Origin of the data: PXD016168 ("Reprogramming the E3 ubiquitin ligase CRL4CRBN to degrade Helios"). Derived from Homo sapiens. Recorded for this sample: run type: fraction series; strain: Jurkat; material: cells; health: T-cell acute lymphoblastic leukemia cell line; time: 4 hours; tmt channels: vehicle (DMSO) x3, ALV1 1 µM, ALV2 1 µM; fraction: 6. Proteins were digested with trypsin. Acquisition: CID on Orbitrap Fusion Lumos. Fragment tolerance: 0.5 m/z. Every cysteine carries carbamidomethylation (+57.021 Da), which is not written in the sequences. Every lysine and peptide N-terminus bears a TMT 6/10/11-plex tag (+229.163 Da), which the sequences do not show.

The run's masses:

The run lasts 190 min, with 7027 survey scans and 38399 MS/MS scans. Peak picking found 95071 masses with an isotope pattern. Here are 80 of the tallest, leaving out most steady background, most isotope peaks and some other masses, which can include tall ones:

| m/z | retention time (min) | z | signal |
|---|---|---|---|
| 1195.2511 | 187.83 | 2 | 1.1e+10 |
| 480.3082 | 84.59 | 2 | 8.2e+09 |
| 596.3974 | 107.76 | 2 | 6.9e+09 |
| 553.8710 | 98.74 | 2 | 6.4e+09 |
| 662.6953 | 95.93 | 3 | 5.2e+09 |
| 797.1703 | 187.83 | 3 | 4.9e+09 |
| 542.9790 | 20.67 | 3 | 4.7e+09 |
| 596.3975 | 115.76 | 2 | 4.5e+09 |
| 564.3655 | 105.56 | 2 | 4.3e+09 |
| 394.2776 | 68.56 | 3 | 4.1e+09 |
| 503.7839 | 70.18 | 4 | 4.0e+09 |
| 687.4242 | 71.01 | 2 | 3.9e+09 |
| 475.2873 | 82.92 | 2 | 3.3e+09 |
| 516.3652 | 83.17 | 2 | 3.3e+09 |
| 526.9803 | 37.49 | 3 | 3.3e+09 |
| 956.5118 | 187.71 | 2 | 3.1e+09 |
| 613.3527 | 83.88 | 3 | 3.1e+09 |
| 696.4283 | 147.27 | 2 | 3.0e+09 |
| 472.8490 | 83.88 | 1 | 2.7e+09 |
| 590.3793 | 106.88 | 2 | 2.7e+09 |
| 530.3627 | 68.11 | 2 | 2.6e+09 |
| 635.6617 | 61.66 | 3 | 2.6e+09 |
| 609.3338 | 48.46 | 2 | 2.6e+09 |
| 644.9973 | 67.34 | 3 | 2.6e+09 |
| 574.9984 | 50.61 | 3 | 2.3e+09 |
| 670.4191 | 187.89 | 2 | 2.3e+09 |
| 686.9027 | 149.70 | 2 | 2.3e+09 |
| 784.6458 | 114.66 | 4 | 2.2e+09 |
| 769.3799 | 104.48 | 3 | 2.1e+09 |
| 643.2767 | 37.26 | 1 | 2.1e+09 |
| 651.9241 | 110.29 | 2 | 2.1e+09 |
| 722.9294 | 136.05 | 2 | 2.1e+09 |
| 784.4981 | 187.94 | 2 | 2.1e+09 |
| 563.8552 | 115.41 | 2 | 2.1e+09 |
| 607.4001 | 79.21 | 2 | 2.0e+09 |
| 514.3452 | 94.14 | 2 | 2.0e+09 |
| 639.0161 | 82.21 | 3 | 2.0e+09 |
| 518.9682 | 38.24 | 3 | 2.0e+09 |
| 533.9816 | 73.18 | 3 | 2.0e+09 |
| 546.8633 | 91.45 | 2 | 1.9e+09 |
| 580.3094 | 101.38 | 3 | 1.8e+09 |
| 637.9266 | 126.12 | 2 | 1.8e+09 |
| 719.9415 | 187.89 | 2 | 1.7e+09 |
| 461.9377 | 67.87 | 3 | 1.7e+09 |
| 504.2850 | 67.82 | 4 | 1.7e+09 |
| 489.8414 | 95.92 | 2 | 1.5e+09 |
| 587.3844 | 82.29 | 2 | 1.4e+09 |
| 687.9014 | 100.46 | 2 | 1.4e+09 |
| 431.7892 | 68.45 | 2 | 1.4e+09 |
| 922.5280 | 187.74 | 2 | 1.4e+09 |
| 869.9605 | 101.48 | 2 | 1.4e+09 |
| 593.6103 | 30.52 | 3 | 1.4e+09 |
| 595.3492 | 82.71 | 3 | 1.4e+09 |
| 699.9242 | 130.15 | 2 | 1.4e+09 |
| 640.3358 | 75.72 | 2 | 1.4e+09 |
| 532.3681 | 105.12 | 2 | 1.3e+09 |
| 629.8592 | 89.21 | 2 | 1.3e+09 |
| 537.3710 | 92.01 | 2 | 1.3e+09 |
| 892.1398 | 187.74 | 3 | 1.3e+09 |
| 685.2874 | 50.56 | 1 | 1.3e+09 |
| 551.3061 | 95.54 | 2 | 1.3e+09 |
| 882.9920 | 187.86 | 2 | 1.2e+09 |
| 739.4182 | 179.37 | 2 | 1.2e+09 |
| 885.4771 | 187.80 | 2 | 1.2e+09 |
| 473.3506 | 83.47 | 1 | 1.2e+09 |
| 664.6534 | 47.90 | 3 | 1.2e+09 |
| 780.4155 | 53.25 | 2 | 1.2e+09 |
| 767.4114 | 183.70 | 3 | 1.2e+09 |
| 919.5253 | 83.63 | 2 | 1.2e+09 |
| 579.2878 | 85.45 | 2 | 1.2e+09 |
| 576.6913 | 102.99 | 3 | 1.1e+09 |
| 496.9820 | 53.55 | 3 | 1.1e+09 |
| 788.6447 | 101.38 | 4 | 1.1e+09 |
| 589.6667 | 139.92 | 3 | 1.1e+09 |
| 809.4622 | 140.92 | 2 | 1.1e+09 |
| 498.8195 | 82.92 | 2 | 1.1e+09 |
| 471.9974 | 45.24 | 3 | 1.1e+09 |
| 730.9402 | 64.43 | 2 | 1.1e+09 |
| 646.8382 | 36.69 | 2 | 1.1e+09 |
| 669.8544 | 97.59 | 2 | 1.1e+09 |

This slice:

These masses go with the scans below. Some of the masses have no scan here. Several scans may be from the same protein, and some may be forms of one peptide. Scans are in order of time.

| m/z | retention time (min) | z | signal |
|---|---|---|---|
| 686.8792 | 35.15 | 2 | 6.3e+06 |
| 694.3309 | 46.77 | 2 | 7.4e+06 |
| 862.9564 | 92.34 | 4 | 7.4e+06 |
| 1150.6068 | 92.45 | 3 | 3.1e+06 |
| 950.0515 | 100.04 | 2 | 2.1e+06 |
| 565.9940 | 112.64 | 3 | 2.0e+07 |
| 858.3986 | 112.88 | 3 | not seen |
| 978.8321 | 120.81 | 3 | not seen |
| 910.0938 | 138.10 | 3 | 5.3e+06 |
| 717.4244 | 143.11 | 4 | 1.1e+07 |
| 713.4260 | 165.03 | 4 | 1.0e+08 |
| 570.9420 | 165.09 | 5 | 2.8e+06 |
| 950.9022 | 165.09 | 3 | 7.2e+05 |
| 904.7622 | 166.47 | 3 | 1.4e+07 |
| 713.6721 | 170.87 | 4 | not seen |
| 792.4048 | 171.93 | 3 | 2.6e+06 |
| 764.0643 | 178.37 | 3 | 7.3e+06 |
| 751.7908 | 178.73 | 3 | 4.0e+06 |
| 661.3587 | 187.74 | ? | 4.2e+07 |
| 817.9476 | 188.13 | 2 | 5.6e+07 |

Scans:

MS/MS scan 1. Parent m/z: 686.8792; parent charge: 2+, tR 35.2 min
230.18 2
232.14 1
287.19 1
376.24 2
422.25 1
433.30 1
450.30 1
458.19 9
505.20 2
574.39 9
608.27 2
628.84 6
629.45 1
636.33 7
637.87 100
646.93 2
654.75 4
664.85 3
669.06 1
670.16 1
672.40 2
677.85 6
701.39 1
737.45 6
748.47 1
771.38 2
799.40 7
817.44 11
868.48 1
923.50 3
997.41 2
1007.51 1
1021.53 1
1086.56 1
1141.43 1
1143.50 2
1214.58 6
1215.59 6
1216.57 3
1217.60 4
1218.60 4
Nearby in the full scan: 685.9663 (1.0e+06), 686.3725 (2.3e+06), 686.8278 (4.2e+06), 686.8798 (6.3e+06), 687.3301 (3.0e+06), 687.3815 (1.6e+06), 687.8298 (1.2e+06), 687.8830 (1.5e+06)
Annotated peaks: 287.19: b1 | 376.24: y1 | 422.25: a2 | 450.30: b2 | 574.39: y3 | 636.33: b4 | 677.85: precursor-18(2+) | 737.45: y4 | 799.40: b5 | 923.50: y6
Putative peptide: GYGEYPTK
Estimated probability: 99%
Source protein: TBC1 domain family member 31 (TBC1D31, Q96DN5)

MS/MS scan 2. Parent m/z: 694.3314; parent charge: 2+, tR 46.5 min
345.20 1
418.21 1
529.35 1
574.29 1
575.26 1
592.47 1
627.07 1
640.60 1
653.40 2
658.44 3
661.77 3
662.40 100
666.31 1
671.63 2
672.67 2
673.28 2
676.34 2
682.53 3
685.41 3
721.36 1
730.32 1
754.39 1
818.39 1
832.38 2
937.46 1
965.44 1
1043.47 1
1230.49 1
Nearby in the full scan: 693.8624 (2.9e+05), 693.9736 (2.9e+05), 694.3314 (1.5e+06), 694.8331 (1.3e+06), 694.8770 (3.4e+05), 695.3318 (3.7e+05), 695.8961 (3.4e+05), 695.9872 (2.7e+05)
Annotated peaks: 658.44: b4 | 685.41: precursor-18(2+) | 818.39: b5 | 965.44: b6
Putative peptide: DAIECFM(+15.99)TR
Estimated probability: 90%
Source protein: Alpha/beta hydrolase domain-containing protein 17B (ABHD17B, Q5VST6)

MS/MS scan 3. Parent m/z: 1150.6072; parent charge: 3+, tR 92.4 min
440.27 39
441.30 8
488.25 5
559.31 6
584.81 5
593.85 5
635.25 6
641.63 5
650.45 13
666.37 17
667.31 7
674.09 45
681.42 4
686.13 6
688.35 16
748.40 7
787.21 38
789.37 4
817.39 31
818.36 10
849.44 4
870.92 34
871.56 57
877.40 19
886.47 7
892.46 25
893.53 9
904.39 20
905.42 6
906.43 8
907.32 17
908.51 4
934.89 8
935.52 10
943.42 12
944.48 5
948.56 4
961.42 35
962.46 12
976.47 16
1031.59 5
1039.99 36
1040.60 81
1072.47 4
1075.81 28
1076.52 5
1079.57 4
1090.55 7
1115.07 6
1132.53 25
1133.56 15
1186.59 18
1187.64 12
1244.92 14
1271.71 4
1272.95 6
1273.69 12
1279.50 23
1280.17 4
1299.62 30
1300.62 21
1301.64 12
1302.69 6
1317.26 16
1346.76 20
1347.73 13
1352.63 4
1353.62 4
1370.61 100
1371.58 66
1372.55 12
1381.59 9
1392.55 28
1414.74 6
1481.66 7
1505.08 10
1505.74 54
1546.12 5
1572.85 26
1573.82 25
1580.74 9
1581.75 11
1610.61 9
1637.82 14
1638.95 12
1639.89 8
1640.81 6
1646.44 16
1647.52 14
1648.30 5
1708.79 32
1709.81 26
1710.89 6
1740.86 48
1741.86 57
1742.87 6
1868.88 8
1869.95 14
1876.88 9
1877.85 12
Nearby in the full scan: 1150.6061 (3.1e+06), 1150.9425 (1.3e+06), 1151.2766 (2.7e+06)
Annotated peaks: 440.27: y4 | 441.30: y4+i | 488.25: b2 | 559.31: b3 | 650.45: b10(2+) | 666.37: y6 | 667.31: y6+i | 674.09: y10(2+) | 688.35: b4 | 787.21: y12(2+) | 789.37: a5 | 817.39: b5 | 818.36: b5+i | 870.92: y14(2+) | 886.47: b6-18 | 892.46: y8 | 893.53: y8+i | 904.39: b6 | 905.42: b6+i | 906.43: y15(2+) | 934.89: y16(2+) | 943.42: b7-18 | 944.48: b7-18+i | 961.42: b7 | 962.46: b7+i | 1039.99: y18(2+) | 1075.81: y19(2+) | 1132.53: y20(2+) | 1186.59: b9 | 1187.64: b9+i | 1244.92: y22(2+) | 1271.71: a10 | 1273.69: y23(2+) | 1279.50: b21(2+) | 1299.62: b10 | 1300.62: b10+i | 1346.76: y10 | 1347.73: y10+i | 1352.63: b11-18 | 1353.62: b11-17 | 1370.61: b11 | 1371.58: b11+i | 1381.59: y25(2+) | 1392.55: b23(2+) | 1505.74: b25(2+) | 1572.85: y12 | 1573.82: y12+i | 1580.74: b13 | 1581.75: b13+i | 1637.82: b14 or b28(2+) | 1708.79: b15 | 1709.81: b15+i | 1740.86: y14 | 1741.86: y14+i | 1868.88: y16 | 1876.88: b17 | 1877.85: b17+i
Putative peptide: EEAEESGPQLAPLGAPAPEPKPEPEPPAR isolated at M+1
Estimated probability: 95%
Source protein: EF-hand domain-containing protein D1 (EFHD1, Q9BUP0)

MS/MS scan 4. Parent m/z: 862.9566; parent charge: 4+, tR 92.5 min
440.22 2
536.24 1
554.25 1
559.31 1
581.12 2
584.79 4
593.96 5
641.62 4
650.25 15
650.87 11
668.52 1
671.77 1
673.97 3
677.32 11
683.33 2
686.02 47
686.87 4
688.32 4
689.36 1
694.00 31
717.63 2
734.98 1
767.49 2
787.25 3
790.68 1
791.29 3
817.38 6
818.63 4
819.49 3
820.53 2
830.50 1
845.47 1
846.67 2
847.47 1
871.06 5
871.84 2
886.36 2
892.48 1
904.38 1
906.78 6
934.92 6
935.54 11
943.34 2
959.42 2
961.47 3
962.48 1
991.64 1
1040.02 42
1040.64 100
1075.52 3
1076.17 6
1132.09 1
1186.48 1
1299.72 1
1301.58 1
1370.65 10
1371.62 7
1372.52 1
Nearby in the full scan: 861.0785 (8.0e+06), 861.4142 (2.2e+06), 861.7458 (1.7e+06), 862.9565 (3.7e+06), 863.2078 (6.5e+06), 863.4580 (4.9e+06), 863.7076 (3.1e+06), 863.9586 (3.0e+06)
Annotated peaks: 581.12: y14(3+) | 650.25: b10(2+) | 673.97: y10(2+) | 686.02: b11(2+) | 688.32: b4 | 689.36: b4+i | 694.00: y18(3+) | 717.63: y19(3+) | 817.38: b5 | 871.06: y14(2+) | 906.78: y15(2+) | 934.92: y16(2+) | 961.47: b7 | 962.48: b7+i | 1040.02: y18(2+) | 1075.52: y19(2+) | 1370.65: b11 | 1371.62: b11+i
Putative peptide: EEAEESGPQLAPLGAPAPEPKPEPEPPAR
Estimated probability: 99%
Source protein: EF-hand domain-containing protein D1 (EFHD1, Q9BUP0)

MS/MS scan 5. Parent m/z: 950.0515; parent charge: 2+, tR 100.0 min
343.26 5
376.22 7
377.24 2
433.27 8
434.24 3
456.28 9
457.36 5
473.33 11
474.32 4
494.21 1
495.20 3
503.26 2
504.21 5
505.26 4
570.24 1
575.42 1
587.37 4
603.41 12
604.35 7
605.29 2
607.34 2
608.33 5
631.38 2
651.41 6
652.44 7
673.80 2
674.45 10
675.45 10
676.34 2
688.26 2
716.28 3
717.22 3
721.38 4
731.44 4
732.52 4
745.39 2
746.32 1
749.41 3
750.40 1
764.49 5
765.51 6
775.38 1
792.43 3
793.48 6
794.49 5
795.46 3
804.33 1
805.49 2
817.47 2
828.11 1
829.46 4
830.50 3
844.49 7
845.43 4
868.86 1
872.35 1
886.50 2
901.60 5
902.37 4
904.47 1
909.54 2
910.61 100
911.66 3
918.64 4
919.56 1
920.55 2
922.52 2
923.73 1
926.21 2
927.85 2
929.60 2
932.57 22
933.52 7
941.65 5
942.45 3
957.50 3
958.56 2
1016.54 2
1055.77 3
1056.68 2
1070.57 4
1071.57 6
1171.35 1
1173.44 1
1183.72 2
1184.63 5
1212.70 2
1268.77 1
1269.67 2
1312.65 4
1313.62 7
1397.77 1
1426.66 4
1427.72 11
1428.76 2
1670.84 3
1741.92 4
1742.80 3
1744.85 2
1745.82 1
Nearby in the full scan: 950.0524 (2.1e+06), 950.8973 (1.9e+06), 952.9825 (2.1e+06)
Annotated peaks: 376.22: y1 | 377.24: y1+i | 456.28: y2-17 | 473.33: y2 | 474.32: y2+i | 587.37: y3 | 603.41: a4 | 631.38: b4 | 716.28: y4 | 829.46: y5 | 844.49: b7 | 845.43: b7+i | 957.50: b8 | 958.56: b8+i | 1055.77: y7 | 1056.68: y7+i | 1070.57: b9 | 1183.72: b10 | 1312.65: b11 | 1426.66: b12
Putative peptide: GSEQGGVLLLENPK
Estimated probability: 90%
Source protein: Isoleucine--tRNA ligase, cytoplasmic (IARS1, P41252)

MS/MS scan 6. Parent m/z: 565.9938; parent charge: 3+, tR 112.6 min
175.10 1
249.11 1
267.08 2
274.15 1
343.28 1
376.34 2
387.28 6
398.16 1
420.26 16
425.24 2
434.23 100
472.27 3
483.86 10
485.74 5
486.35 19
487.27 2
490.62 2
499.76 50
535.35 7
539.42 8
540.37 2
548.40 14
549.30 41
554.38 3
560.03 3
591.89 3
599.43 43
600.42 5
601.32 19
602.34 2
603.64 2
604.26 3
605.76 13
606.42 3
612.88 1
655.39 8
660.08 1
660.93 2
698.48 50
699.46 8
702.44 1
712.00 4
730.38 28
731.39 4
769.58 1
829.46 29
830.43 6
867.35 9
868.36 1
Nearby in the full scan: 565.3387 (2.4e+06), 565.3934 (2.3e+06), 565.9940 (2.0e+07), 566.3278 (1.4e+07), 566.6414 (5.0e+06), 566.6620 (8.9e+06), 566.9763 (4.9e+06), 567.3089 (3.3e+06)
Annotated peaks: 343.28: b1 | 387.28: y3 | 434.23: b5(2+) | 472.27: b2 | 483.86: y8(2+) | 486.35: y4 | 487.27: y4+i | 499.76: b6(2+) | 539.42: y9-18(2+) | 548.40: y9(2+) | 549.30: b7(2+) | 560.03: precursor-18(3+) | 599.43: y5 | 600.42: y5+i | 601.32: b3 | 602.34: b3+i | 605.76: b8(2+) | 655.39: b9(2+) | 698.48: y6 | 699.46: y6+i | 712.00: b10(2+) | 730.38: b4 | 731.39: b4+i | 829.46: y7 | 830.43: y7+i | 867.35: b5 | 868.36: b5+i
Putative peptide: LEEEHMVIVIVR
Estimated probability: 99%
Source protein: Putative RNA-binding protein 15B (RBM15B, Q8NDT2)

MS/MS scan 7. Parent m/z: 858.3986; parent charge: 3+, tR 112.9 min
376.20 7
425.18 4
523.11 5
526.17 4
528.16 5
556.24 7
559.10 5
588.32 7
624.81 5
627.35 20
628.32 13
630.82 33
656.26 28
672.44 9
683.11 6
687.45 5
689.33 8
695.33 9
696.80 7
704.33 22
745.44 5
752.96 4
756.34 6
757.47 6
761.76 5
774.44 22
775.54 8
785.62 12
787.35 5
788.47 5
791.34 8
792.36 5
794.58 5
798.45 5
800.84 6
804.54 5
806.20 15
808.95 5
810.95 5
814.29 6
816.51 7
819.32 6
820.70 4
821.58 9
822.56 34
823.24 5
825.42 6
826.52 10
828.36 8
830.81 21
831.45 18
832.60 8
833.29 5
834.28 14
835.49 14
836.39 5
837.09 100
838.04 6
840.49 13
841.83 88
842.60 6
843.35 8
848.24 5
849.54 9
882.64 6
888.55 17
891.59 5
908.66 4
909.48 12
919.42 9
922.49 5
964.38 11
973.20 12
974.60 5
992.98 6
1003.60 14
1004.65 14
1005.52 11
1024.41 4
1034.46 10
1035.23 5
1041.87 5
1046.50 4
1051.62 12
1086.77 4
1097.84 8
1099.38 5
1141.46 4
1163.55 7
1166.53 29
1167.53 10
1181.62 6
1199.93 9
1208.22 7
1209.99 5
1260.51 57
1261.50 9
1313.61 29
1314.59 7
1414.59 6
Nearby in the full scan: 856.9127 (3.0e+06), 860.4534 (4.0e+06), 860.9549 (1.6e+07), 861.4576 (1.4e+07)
Annotated peaks: no ion series assigned
Putative peptide: no peptide assigned

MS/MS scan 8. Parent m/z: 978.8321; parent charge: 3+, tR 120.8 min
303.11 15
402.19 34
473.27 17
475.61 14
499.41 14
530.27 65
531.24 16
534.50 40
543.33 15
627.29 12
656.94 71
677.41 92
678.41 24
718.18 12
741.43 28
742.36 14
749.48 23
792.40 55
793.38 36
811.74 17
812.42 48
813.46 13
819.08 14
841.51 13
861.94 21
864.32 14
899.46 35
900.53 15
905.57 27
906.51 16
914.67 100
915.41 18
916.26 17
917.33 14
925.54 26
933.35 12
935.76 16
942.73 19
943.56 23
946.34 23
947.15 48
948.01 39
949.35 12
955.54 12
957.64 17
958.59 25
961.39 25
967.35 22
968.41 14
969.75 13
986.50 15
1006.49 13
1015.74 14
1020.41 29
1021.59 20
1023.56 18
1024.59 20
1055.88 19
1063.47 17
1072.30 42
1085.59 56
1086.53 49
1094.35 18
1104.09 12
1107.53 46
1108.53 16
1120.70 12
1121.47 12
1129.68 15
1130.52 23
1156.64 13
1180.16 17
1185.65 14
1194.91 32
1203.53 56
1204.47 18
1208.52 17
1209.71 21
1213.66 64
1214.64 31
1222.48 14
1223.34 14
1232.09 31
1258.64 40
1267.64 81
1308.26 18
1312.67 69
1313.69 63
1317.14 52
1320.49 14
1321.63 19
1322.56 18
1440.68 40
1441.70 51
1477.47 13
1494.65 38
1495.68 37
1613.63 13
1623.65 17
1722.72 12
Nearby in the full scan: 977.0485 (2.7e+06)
Annotated peaks: 303.11: y2 | 402.19: y3 | 473.27: y4 | 499.41: b3 | 530.27: y5 | 531.24: y5+i | 677.41: y6 | 678.41: y6+i | 741.43: b7 | 742.36: b7+i | 749.48: b15(2+) | 792.40: y7 | 793.38: y7+i | 811.74: y15(2+) | 812.42: b8 | 813.46: b8+i | 899.46: b9 | 900.53: b9+i | 905.57: y8 or b18-18(2+) | 914.67: b18(2+) | 925.54: y17(2+) | 986.50: b10 | 1006.49: b20-18(2+) | 1015.74: b20(2+) | 1020.41: y9 | 1021.59: y9+i | 1072.30: b21(2+) | 1085.59: b11 | 1086.53: b11+i | 1107.53: y10 | 1108.53: y10+i | 1120.70: b22-18(2+) | 1129.68: b22(2+) | 1185.65: a12 | 1203.53: b23(2+) | 1208.52: y11 | 1209.71: y25-18(2+) | 1213.66: b12 | 1214.64: b12+i | 1232.09: b24(2+) | 1312.67: b13 | 1313.69: b13+i | 1317.14: b26(2+) | 1322.56: y12 | 1440.68: b14 | 1494.65: y14 | 1495.68: y14+i
Putative peptide: IGVGGGAASSVQVQGDNTSDLDFGAVQR
Estimated probability: 99%
Source protein: Phosphoribosylformylglycinamidine synthase (PFAS, O15067)

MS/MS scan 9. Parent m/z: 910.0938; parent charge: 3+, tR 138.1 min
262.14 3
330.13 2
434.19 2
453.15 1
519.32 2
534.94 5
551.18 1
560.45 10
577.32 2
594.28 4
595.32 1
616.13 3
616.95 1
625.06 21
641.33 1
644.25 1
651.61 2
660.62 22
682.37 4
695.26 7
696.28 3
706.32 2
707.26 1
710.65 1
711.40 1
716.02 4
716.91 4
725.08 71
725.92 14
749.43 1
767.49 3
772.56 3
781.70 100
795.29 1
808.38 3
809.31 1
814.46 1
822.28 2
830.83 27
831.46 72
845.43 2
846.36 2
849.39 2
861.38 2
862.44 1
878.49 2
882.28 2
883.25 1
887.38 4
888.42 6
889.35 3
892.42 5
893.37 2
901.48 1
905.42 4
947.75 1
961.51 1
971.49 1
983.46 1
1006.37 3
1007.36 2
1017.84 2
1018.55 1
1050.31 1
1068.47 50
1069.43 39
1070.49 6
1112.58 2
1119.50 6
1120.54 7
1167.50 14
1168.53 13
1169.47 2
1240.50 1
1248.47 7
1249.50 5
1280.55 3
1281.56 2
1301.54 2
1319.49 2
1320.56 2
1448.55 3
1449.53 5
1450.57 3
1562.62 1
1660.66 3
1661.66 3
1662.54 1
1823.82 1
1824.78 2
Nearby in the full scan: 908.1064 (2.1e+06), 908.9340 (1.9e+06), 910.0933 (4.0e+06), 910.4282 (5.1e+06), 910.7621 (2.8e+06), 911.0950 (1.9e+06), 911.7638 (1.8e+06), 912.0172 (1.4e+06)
Annotated peaks: 262.14: y2 | 534.94: y9(2+) | 560.45: b8(2+) | 577.32: b3 | 594.28: y5 | 595.32: y5+i | 625.06: b9(2+) | 660.62: b10(2+) | 695.26: y6 | 716.02: b11-18(2+) | 725.08: b11(2+) | 772.56: b12-18(2+) | 781.70: b12(2+) | 808.38: y7 | 809.31: y7+i | 830.83: b13(2+) | 887.38: y8-18 | 888.42: y8-17 | 889.35: y8-17+i | 892.42: b6 | 893.37: b6+i | 905.42: y8 | 1006.37: b7 | 1007.36: b7+i | 1068.47: y9 | 1069.43: y9+i | 1119.50: b8 | 1167.50: y10 | 1248.47: b9 | 1249.50: b9+i | 1280.55: y11 | 1281.56: y11+i | 1301.54: b10-18 | 1448.55: b11 | 1660.66: b13 | 1823.82: b14
Putative peptide: M(+15.99)AEEGENLEAEIVYPITCGDSR
Estimated probability: 99%
Source protein: Glucocorticoid modulatory element-binding protein 2 (GMEB2, Q9UKD1)

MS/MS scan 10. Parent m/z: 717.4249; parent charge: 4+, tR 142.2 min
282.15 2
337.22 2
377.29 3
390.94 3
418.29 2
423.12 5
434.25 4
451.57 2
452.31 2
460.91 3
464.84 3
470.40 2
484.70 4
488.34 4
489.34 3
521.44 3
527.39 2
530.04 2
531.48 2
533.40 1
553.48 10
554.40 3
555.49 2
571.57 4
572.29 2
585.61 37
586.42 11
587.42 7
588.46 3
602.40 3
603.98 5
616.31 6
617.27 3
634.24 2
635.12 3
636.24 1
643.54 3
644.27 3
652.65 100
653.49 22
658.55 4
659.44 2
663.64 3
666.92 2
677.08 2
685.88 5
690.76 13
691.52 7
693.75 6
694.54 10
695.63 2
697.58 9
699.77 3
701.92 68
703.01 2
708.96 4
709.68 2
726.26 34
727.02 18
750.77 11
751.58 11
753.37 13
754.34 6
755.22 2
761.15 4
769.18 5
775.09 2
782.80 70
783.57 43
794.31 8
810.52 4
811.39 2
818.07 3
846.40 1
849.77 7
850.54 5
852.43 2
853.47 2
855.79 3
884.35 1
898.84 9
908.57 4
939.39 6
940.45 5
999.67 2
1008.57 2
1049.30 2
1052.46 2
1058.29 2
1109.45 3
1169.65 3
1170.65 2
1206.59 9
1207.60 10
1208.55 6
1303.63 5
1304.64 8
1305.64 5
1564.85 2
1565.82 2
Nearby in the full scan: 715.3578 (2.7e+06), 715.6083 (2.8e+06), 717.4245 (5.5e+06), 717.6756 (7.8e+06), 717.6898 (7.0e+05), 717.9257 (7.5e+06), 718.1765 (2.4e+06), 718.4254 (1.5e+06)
Annotated peaks: 464.84: b4(2+) | 488.34: y4 | 521.44: b5(2+) | 585.61: b6(2+) | 616.31: y5 | 652.65: y12(2+) | 690.76: b8(2+) | 708.96: y13(2+) | 726.26: b9(2+) | 753.37: y6 | 754.34: y6+i | 782.80: b10(2+) | 939.39: y8 | 1109.45: y10 | 1169.65: b6 | 1170.65: b6+i | 1206.59: y11 | 1303.63: y12
Putative peptide: KPPM(+15.99)LQPLALPPGLSVHQALER
Estimated probability: 99%
Source protein: Phosphoribosylformylglycinamidine synthase (PFAS, O15067)

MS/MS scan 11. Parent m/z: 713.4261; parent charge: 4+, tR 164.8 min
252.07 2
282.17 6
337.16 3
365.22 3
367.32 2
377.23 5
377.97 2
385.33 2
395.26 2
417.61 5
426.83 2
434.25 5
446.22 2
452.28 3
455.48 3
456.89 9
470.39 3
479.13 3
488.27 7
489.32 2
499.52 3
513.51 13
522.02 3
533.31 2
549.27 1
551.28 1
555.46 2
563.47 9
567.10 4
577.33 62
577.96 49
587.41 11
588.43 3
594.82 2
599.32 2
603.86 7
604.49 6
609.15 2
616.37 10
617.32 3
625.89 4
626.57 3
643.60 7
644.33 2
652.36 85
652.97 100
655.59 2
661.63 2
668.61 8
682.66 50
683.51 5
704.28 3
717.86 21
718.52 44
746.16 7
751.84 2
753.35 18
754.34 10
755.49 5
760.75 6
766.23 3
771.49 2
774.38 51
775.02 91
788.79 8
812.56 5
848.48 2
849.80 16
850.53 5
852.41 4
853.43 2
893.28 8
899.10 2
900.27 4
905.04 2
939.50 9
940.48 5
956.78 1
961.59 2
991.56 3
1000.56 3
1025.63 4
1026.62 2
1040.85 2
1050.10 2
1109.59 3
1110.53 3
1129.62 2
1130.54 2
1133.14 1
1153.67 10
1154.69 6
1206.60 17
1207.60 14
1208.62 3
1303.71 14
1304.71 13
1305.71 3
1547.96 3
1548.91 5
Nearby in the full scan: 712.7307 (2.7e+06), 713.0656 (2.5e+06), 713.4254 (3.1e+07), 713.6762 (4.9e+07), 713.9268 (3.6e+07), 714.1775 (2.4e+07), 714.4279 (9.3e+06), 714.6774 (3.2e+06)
Compared with scan 10, this peptide measures about 16.00 Da lighter. The peaks in common include that scan's y4, y5, y6, y8, y10, y11, y12 and y12(2+). Moved by the same mass, divided by the ion's charge: that scan's b4(2+) to 456.89, b5(2+) to 513.51, b6 to 1153.67, b6(2+) to 577.33, b8(2+) to 682.66.
Annotated peaks: 377.23: y6(2+) | 456.89: b4(2+) | 488.27: y4 | 489.32: y4+i | 513.51: b5(2+) | 555.46: y10(2+) | 577.33: b6(2+) | 587.41: b1 | 588.43: b1+i | 594.82: y11-18(2+) | 603.86: y11(2+) | 616.37: y5 | 617.32: y5+i | 625.89: b7(2+) | 652.36: y12(2+) | 682.66: b8(2+) | 717.86: b9(2+) | 753.35: y6 | 754.34: y6+i | 774.38: b10(2+) | 788.79: b18(3+) | 849.80: y16(2+) or b20(3+) | 852.41: y7 | 853.43: y7+i | 893.28: b21(3+) | 900.27: b13(2+) | 939.50: y8 | 940.48: y8+i | 1025.63: b5 | 1026.62: b5+i | 1109.59: y10 | 1153.67: b6 | 1154.69: b6+i | 1206.60: y11 | 1207.60: y11+i | 1303.71: y12 | 1304.71: y12+i | 1547.96: b10
Putative peptide: KPPMLQPLALPPGLSVHQALER
Estimated probability: 99%
Source protein: Phosphoribosylformylglycinamidine synthase (PFAS, O15067)

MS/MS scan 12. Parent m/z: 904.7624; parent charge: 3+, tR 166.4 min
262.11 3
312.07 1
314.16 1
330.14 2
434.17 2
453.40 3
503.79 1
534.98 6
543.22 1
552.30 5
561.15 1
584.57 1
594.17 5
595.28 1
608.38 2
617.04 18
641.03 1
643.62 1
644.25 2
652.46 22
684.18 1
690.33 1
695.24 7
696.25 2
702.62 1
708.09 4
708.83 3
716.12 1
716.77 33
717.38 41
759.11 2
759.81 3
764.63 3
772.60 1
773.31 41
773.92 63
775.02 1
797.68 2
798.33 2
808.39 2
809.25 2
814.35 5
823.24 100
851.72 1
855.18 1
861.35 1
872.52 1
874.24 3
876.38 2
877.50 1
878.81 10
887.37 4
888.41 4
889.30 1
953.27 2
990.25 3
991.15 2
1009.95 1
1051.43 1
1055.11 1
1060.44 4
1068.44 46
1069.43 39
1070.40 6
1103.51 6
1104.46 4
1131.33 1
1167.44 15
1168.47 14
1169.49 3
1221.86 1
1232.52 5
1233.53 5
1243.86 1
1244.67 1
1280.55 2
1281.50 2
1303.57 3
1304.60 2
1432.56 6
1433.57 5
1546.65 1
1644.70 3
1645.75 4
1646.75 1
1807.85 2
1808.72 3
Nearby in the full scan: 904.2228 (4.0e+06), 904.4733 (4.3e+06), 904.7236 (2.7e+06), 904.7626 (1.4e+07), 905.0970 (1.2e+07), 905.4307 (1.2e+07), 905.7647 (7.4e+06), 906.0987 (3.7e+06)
Relative to scan 9, the neutral mass is about 15.99 Da lighter. Recurring here: that scan's y2, y5, y6, y7, y9, y10 and y11. Moved by the same mass, divided by the ion's charge: that scan's b7 to 990.25, b8 to 1103.51, b9 to 1232.52, b9(2+) to 617.04, b10(2+) to 652.46.
Annotated peaks: 262.11: y2 | 453.40: y8(2+) | 594.17: y5 | 595.28: y5+i | 617.04: b9(2+) | 652.46: b10(2+) | 695.24: y6 | 716.77: b11(2+) | 773.31: b12(2+) | 808.39: y7 | 823.24: b13(2+) | 887.37: y8-18 | 888.41: y8-17 | 889.30: y8-17+i | 990.25: b7 | 991.15: b7+i | 1060.44: b17(2+) | 1068.44: y9 | 1069.43: y9+i | 1103.51: b8 | 1104.46: b8+i | 1167.44: y10 | 1232.52: b9 | 1233.53: b9+i | 1280.55: y11 | 1303.57: b10 | 1304.60: b10+i | 1432.56: b11 | 1433.57: b11+i | 1644.70: b13 | 1807.85: b14
Putative peptide: MAEEGENLEAEIVYPITCGDSR
Estimated probability: 99%
Source protein: Glucocorticoid modulatory element-binding protein 2 (GMEB2, Q9UKD1)

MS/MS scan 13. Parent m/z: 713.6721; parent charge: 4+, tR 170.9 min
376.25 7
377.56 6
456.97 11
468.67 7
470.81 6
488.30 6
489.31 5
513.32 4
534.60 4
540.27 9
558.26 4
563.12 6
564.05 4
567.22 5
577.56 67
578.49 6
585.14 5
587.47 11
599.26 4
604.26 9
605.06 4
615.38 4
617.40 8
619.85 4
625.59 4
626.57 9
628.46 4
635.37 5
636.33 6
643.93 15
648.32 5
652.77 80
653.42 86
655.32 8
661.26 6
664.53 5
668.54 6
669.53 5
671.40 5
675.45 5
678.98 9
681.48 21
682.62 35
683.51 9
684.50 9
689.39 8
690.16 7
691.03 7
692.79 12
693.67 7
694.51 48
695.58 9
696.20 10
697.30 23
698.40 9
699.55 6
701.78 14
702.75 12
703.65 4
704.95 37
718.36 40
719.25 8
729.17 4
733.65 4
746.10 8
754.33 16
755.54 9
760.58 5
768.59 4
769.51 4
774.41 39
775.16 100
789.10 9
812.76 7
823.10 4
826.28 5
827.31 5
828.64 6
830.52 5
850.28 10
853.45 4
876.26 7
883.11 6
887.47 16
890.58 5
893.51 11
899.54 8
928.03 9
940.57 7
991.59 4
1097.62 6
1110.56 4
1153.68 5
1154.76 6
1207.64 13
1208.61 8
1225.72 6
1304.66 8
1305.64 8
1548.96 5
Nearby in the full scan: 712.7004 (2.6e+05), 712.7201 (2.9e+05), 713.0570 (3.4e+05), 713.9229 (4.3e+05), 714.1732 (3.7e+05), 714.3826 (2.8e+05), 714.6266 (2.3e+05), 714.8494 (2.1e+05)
Relative to scan 11, the neutral mass is about 0.98 Da heavier. Recurring here: scan 11's b8(2+), b9(2+), b10(2+), b18(3+), b21(3+), y4, y11(2+) and y12(2+).
Annotated peaks: 456.97: b4(2+) | 488.30: y4 | 577.56: b6(2+) | 587.47: b1 | 604.26: y11(2+) | 617.40: y5 | 643.93: y12-18(2+) | 652.77: y12(2+) | 682.62: b8(2+) | 684.50: b2 | 718.36: b9(2+) | 746.10: b17(3+) | 754.33: y6 | 774.41: b10(2+) | 789.10: b18(3+) | 823.10: b11(2+) | 850.28: y16(2+) or b20(3+) | 853.45: y7 | 893.51: b21(3+) | 940.57: y8 | 1110.56: y10 | 1153.68: b6 | 1207.64: y11 | 1208.61: y11+i | 1304.66: y12
Putative peptide: KPPMLQPLALPPGLSVHQ(+0.98)ALER
Estimated probability: 90%
Source protein: Phosphoribosylformylglycinamidine synthase (PFAS, O15067)

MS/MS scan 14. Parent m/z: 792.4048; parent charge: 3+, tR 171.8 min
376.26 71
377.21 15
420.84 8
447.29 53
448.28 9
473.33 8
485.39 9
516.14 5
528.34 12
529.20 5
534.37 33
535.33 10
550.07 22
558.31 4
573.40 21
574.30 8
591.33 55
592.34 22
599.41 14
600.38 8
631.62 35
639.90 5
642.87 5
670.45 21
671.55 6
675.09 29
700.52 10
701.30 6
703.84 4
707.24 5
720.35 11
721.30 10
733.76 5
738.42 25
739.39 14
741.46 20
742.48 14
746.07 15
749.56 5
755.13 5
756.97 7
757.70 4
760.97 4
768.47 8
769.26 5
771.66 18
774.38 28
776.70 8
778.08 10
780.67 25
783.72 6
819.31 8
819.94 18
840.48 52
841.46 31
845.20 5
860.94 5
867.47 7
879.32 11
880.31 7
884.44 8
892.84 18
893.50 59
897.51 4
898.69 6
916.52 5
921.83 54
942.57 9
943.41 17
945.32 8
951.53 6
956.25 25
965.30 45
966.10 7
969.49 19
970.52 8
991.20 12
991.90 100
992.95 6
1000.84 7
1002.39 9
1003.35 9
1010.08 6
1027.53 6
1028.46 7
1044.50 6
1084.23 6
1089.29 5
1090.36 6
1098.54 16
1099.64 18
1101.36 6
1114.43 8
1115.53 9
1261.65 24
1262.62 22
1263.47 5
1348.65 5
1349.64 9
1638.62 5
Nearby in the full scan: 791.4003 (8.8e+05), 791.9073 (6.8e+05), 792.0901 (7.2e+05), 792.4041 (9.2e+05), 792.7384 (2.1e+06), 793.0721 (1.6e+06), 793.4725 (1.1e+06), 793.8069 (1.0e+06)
Annotated peaks: 376.26: y1 | 377.21: y1+i | 447.29: y2 | 448.28: y2+i | 485.39: b8(2+) | 528.34: b3 | 529.20: b3+i | 534.37: y3 | 535.33: y3+i | 550.07: b9(2+) | 573.40: y4-18 | 591.33: y4 | 592.34: y4+i | 599.41: b4 | 631.62: b10(2+) | 670.45: b5 | 671.55: b5+i | 675.09: b11(2+) | 703.84: y10(2+) | 720.35: y5-18 | 738.42: y5 | 739.39: y5+i | 741.46: b6 | 746.07: b12-18(2+) | 768.47: y11(2+) | 819.31: b13(2+) | 840.48: b7 | 841.46: b7+i | 867.47: y6 | 892.84: b14(2+) | 921.83: b15(2+) | 965.30: b16(2+) | 969.49: b8 | 970.52: b8+i | 1027.53: y7 | 1098.54: b9 | 1114.43: y8 | 1261.65: b10 | 1262.62: b10+i | 1348.65: b11
Putative peptide: NLAAAAVEEYSCEFGSAK
Estimated probability: 99%
Source protein: Isoform B of Solute carrier family 25 member 3 (SLC25A3, Q00325-2)

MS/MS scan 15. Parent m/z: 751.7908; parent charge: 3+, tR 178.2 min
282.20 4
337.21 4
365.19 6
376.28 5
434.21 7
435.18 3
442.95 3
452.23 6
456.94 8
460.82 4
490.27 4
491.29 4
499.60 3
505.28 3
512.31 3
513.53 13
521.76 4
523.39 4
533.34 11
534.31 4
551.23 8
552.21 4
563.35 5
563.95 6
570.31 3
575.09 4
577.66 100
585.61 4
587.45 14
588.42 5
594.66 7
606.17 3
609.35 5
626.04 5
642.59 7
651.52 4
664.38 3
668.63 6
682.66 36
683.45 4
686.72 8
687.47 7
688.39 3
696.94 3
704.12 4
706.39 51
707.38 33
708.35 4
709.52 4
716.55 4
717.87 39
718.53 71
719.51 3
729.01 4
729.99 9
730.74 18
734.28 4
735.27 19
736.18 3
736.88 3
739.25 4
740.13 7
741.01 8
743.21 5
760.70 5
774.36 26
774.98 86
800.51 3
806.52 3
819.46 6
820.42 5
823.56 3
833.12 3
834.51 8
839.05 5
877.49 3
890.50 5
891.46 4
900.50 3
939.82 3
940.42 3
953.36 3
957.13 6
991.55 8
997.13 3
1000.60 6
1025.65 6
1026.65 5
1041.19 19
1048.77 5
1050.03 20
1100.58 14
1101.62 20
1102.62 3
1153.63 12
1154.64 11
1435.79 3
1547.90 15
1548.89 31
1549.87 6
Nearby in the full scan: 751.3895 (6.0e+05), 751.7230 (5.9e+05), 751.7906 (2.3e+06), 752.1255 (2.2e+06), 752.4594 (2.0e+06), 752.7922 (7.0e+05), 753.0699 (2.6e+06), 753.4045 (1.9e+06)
Compared with scan 11, the neutral mass is about 597.32 Da lighter. The peaks in common include that scan's b1, b5, b5(2+), b6, b6(2+), b8(2+), b9(2+) and b10. Shifted by that mass: that scan's y10 to 512.31 (y5 here), y11 to 609.35 (y6 here), y12 to 706.39 (y7 here).
Annotated peaks: 512.31: y5 | 513.53: b5(2+) | 577.66: b6(2+) | 587.45: b1 | 588.42: b1+i | 609.35: y6 | 682.66: b8(2+) | 706.39: y7 | 717.87: b9(2+) | 736.88: y14(2+) | 774.98: b10(2+) | 819.46: y8 | 890.50: y9 | 1025.65: b5 | 1026.65: b5+i | 1050.03: b16(2+) | 1100.58: y11 | 1153.63: b6 | 1154.64: b6+i | 1547.90: b10
Putative peptide: KPPMLQPLALPPGLSVH
Estimated probability: 99%
Source protein: Phosphoribosylformylglycinamidine synthase (PFAS, O15067)

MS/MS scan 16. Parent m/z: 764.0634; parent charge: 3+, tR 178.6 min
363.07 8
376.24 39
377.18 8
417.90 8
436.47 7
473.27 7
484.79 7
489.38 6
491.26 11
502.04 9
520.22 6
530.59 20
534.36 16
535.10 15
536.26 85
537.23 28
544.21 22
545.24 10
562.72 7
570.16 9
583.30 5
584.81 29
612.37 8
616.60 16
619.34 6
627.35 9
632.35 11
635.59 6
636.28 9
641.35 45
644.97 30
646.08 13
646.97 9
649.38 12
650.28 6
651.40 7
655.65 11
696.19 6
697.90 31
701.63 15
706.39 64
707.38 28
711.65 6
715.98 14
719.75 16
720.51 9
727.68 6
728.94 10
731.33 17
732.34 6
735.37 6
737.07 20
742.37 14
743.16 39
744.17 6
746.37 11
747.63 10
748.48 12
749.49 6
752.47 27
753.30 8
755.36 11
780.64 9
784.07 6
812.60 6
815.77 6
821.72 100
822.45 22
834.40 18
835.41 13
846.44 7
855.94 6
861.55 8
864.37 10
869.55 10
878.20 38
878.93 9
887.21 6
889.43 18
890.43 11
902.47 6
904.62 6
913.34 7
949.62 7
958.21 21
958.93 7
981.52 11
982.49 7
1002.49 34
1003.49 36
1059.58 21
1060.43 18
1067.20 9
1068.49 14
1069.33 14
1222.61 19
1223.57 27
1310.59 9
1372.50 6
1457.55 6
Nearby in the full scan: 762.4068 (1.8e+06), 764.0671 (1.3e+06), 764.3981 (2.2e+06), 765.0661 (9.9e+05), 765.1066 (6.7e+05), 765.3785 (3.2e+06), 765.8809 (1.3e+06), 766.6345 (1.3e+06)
Annotated peaks: 376.24: y1 | 377.18: y1+i | 417.90: y5(2+) | 473.27: b2 | 491.26: y6(2+) | 530.59: b8(2+) | 536.26: y2 | 537.23: y2+i | 544.21: b3 | 545.24: b3+i | 616.60: y8(2+) | 632.35: y3-17 | 641.35: b4 | 644.97: y9(2+) | 649.38: y3 | 650.28: y3+i | 655.65: b10(2+) | 701.63: y10(2+) | 706.39: y4 | 707.38: y4+i | 728.94: b11(2+) | 742.37: b5 | 821.72: b13(2+) | 834.40: y5 | 878.20: b14(2+) | 889.43: b6 | 890.43: b6+i | 958.21: b15(2+) | 981.52: y6 | 982.49: y6+i | 1002.49: b7 or y15(2+) | 1059.58: b8 | 1068.49: y7 | 1222.61: b9
Putative peptide: GWAPTFLGYSM(+15.99)QGLCK
Estimated probability: 99%
Source protein: Isoform B of Solute carrier family 25 member 3 (SLC25A3, Q00325-2) (or a close relative)

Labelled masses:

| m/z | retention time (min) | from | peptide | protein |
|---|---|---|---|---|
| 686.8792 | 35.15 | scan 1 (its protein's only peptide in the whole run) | GYGEYPTK | TBC1D31 (rests on one peptide) |
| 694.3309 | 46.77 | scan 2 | DAIECFM(+15.99)TR | ABHD17B |
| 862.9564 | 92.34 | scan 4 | EEAEESGPQLAPLGAPAPEPKPEPEPPAR | EFHD1 |
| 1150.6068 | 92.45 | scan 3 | EEAEESGPQLAPLGAPAPEPKPEPEPPAR isolated at M+1 | EFHD1 |
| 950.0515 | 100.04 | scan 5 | GSEQGGVLLLENPK | IARS1 |
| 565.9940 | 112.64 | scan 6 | LEEEHMVIVIVR | RBM15B |
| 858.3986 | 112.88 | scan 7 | not assigned | - |
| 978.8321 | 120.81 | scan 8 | IGVGGGAASSVQVQGDNTSDLDFGAVQR | PFAS |
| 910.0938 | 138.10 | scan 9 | M(+15.99)AEEGENLEAEIVYPITCGDSR | GMEB2 |
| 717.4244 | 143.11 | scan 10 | KPPM(+15.99)LQPLALPPGLSVHQALER | PFAS |
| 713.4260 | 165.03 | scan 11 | KPPMLQPLALPPGLSVHQALER | PFAS |
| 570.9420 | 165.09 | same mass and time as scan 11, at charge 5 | KPPMLQPLALPPGLSVHQALER | PFAS |
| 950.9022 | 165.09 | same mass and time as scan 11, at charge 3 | KPPMLQPLALPPGLSVHQALER | PFAS |
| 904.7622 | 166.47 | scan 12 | MAEEGENLEAEIVYPITCGDSR | GMEB2 |
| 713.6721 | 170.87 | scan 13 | KPPMLQPLALPPGLSVHQ(+0.98)ALER | PFAS |
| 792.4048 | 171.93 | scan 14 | NLAAAAVEEYSCEFGSAK | SLC25A3 |
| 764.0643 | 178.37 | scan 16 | GWAPTFLGYSM(+15.99)QGLCK | SLC25A3 (or a close relative) |
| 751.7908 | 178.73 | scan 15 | KPPMLQPLALPPGLSVH | PFAS |
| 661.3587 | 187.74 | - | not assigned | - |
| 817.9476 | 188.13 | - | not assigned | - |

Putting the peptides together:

- Scans 8, 10, 11, 13 and 15: 3 peptides of Phosphoribosylformylglycinamidine synthase (PFAS, O15067). These scans cover residues 459-486 and 646-667 of its 1338 residues.
- Scans 14 and 16: 2 peptides of Isoform B of Solute carrier family 25 member 3 (SLC25A3, Q00325-2). These scans cover residues 45-62 and 121-136 of its 361 residues. 1 of the peptides could also come from a close relative.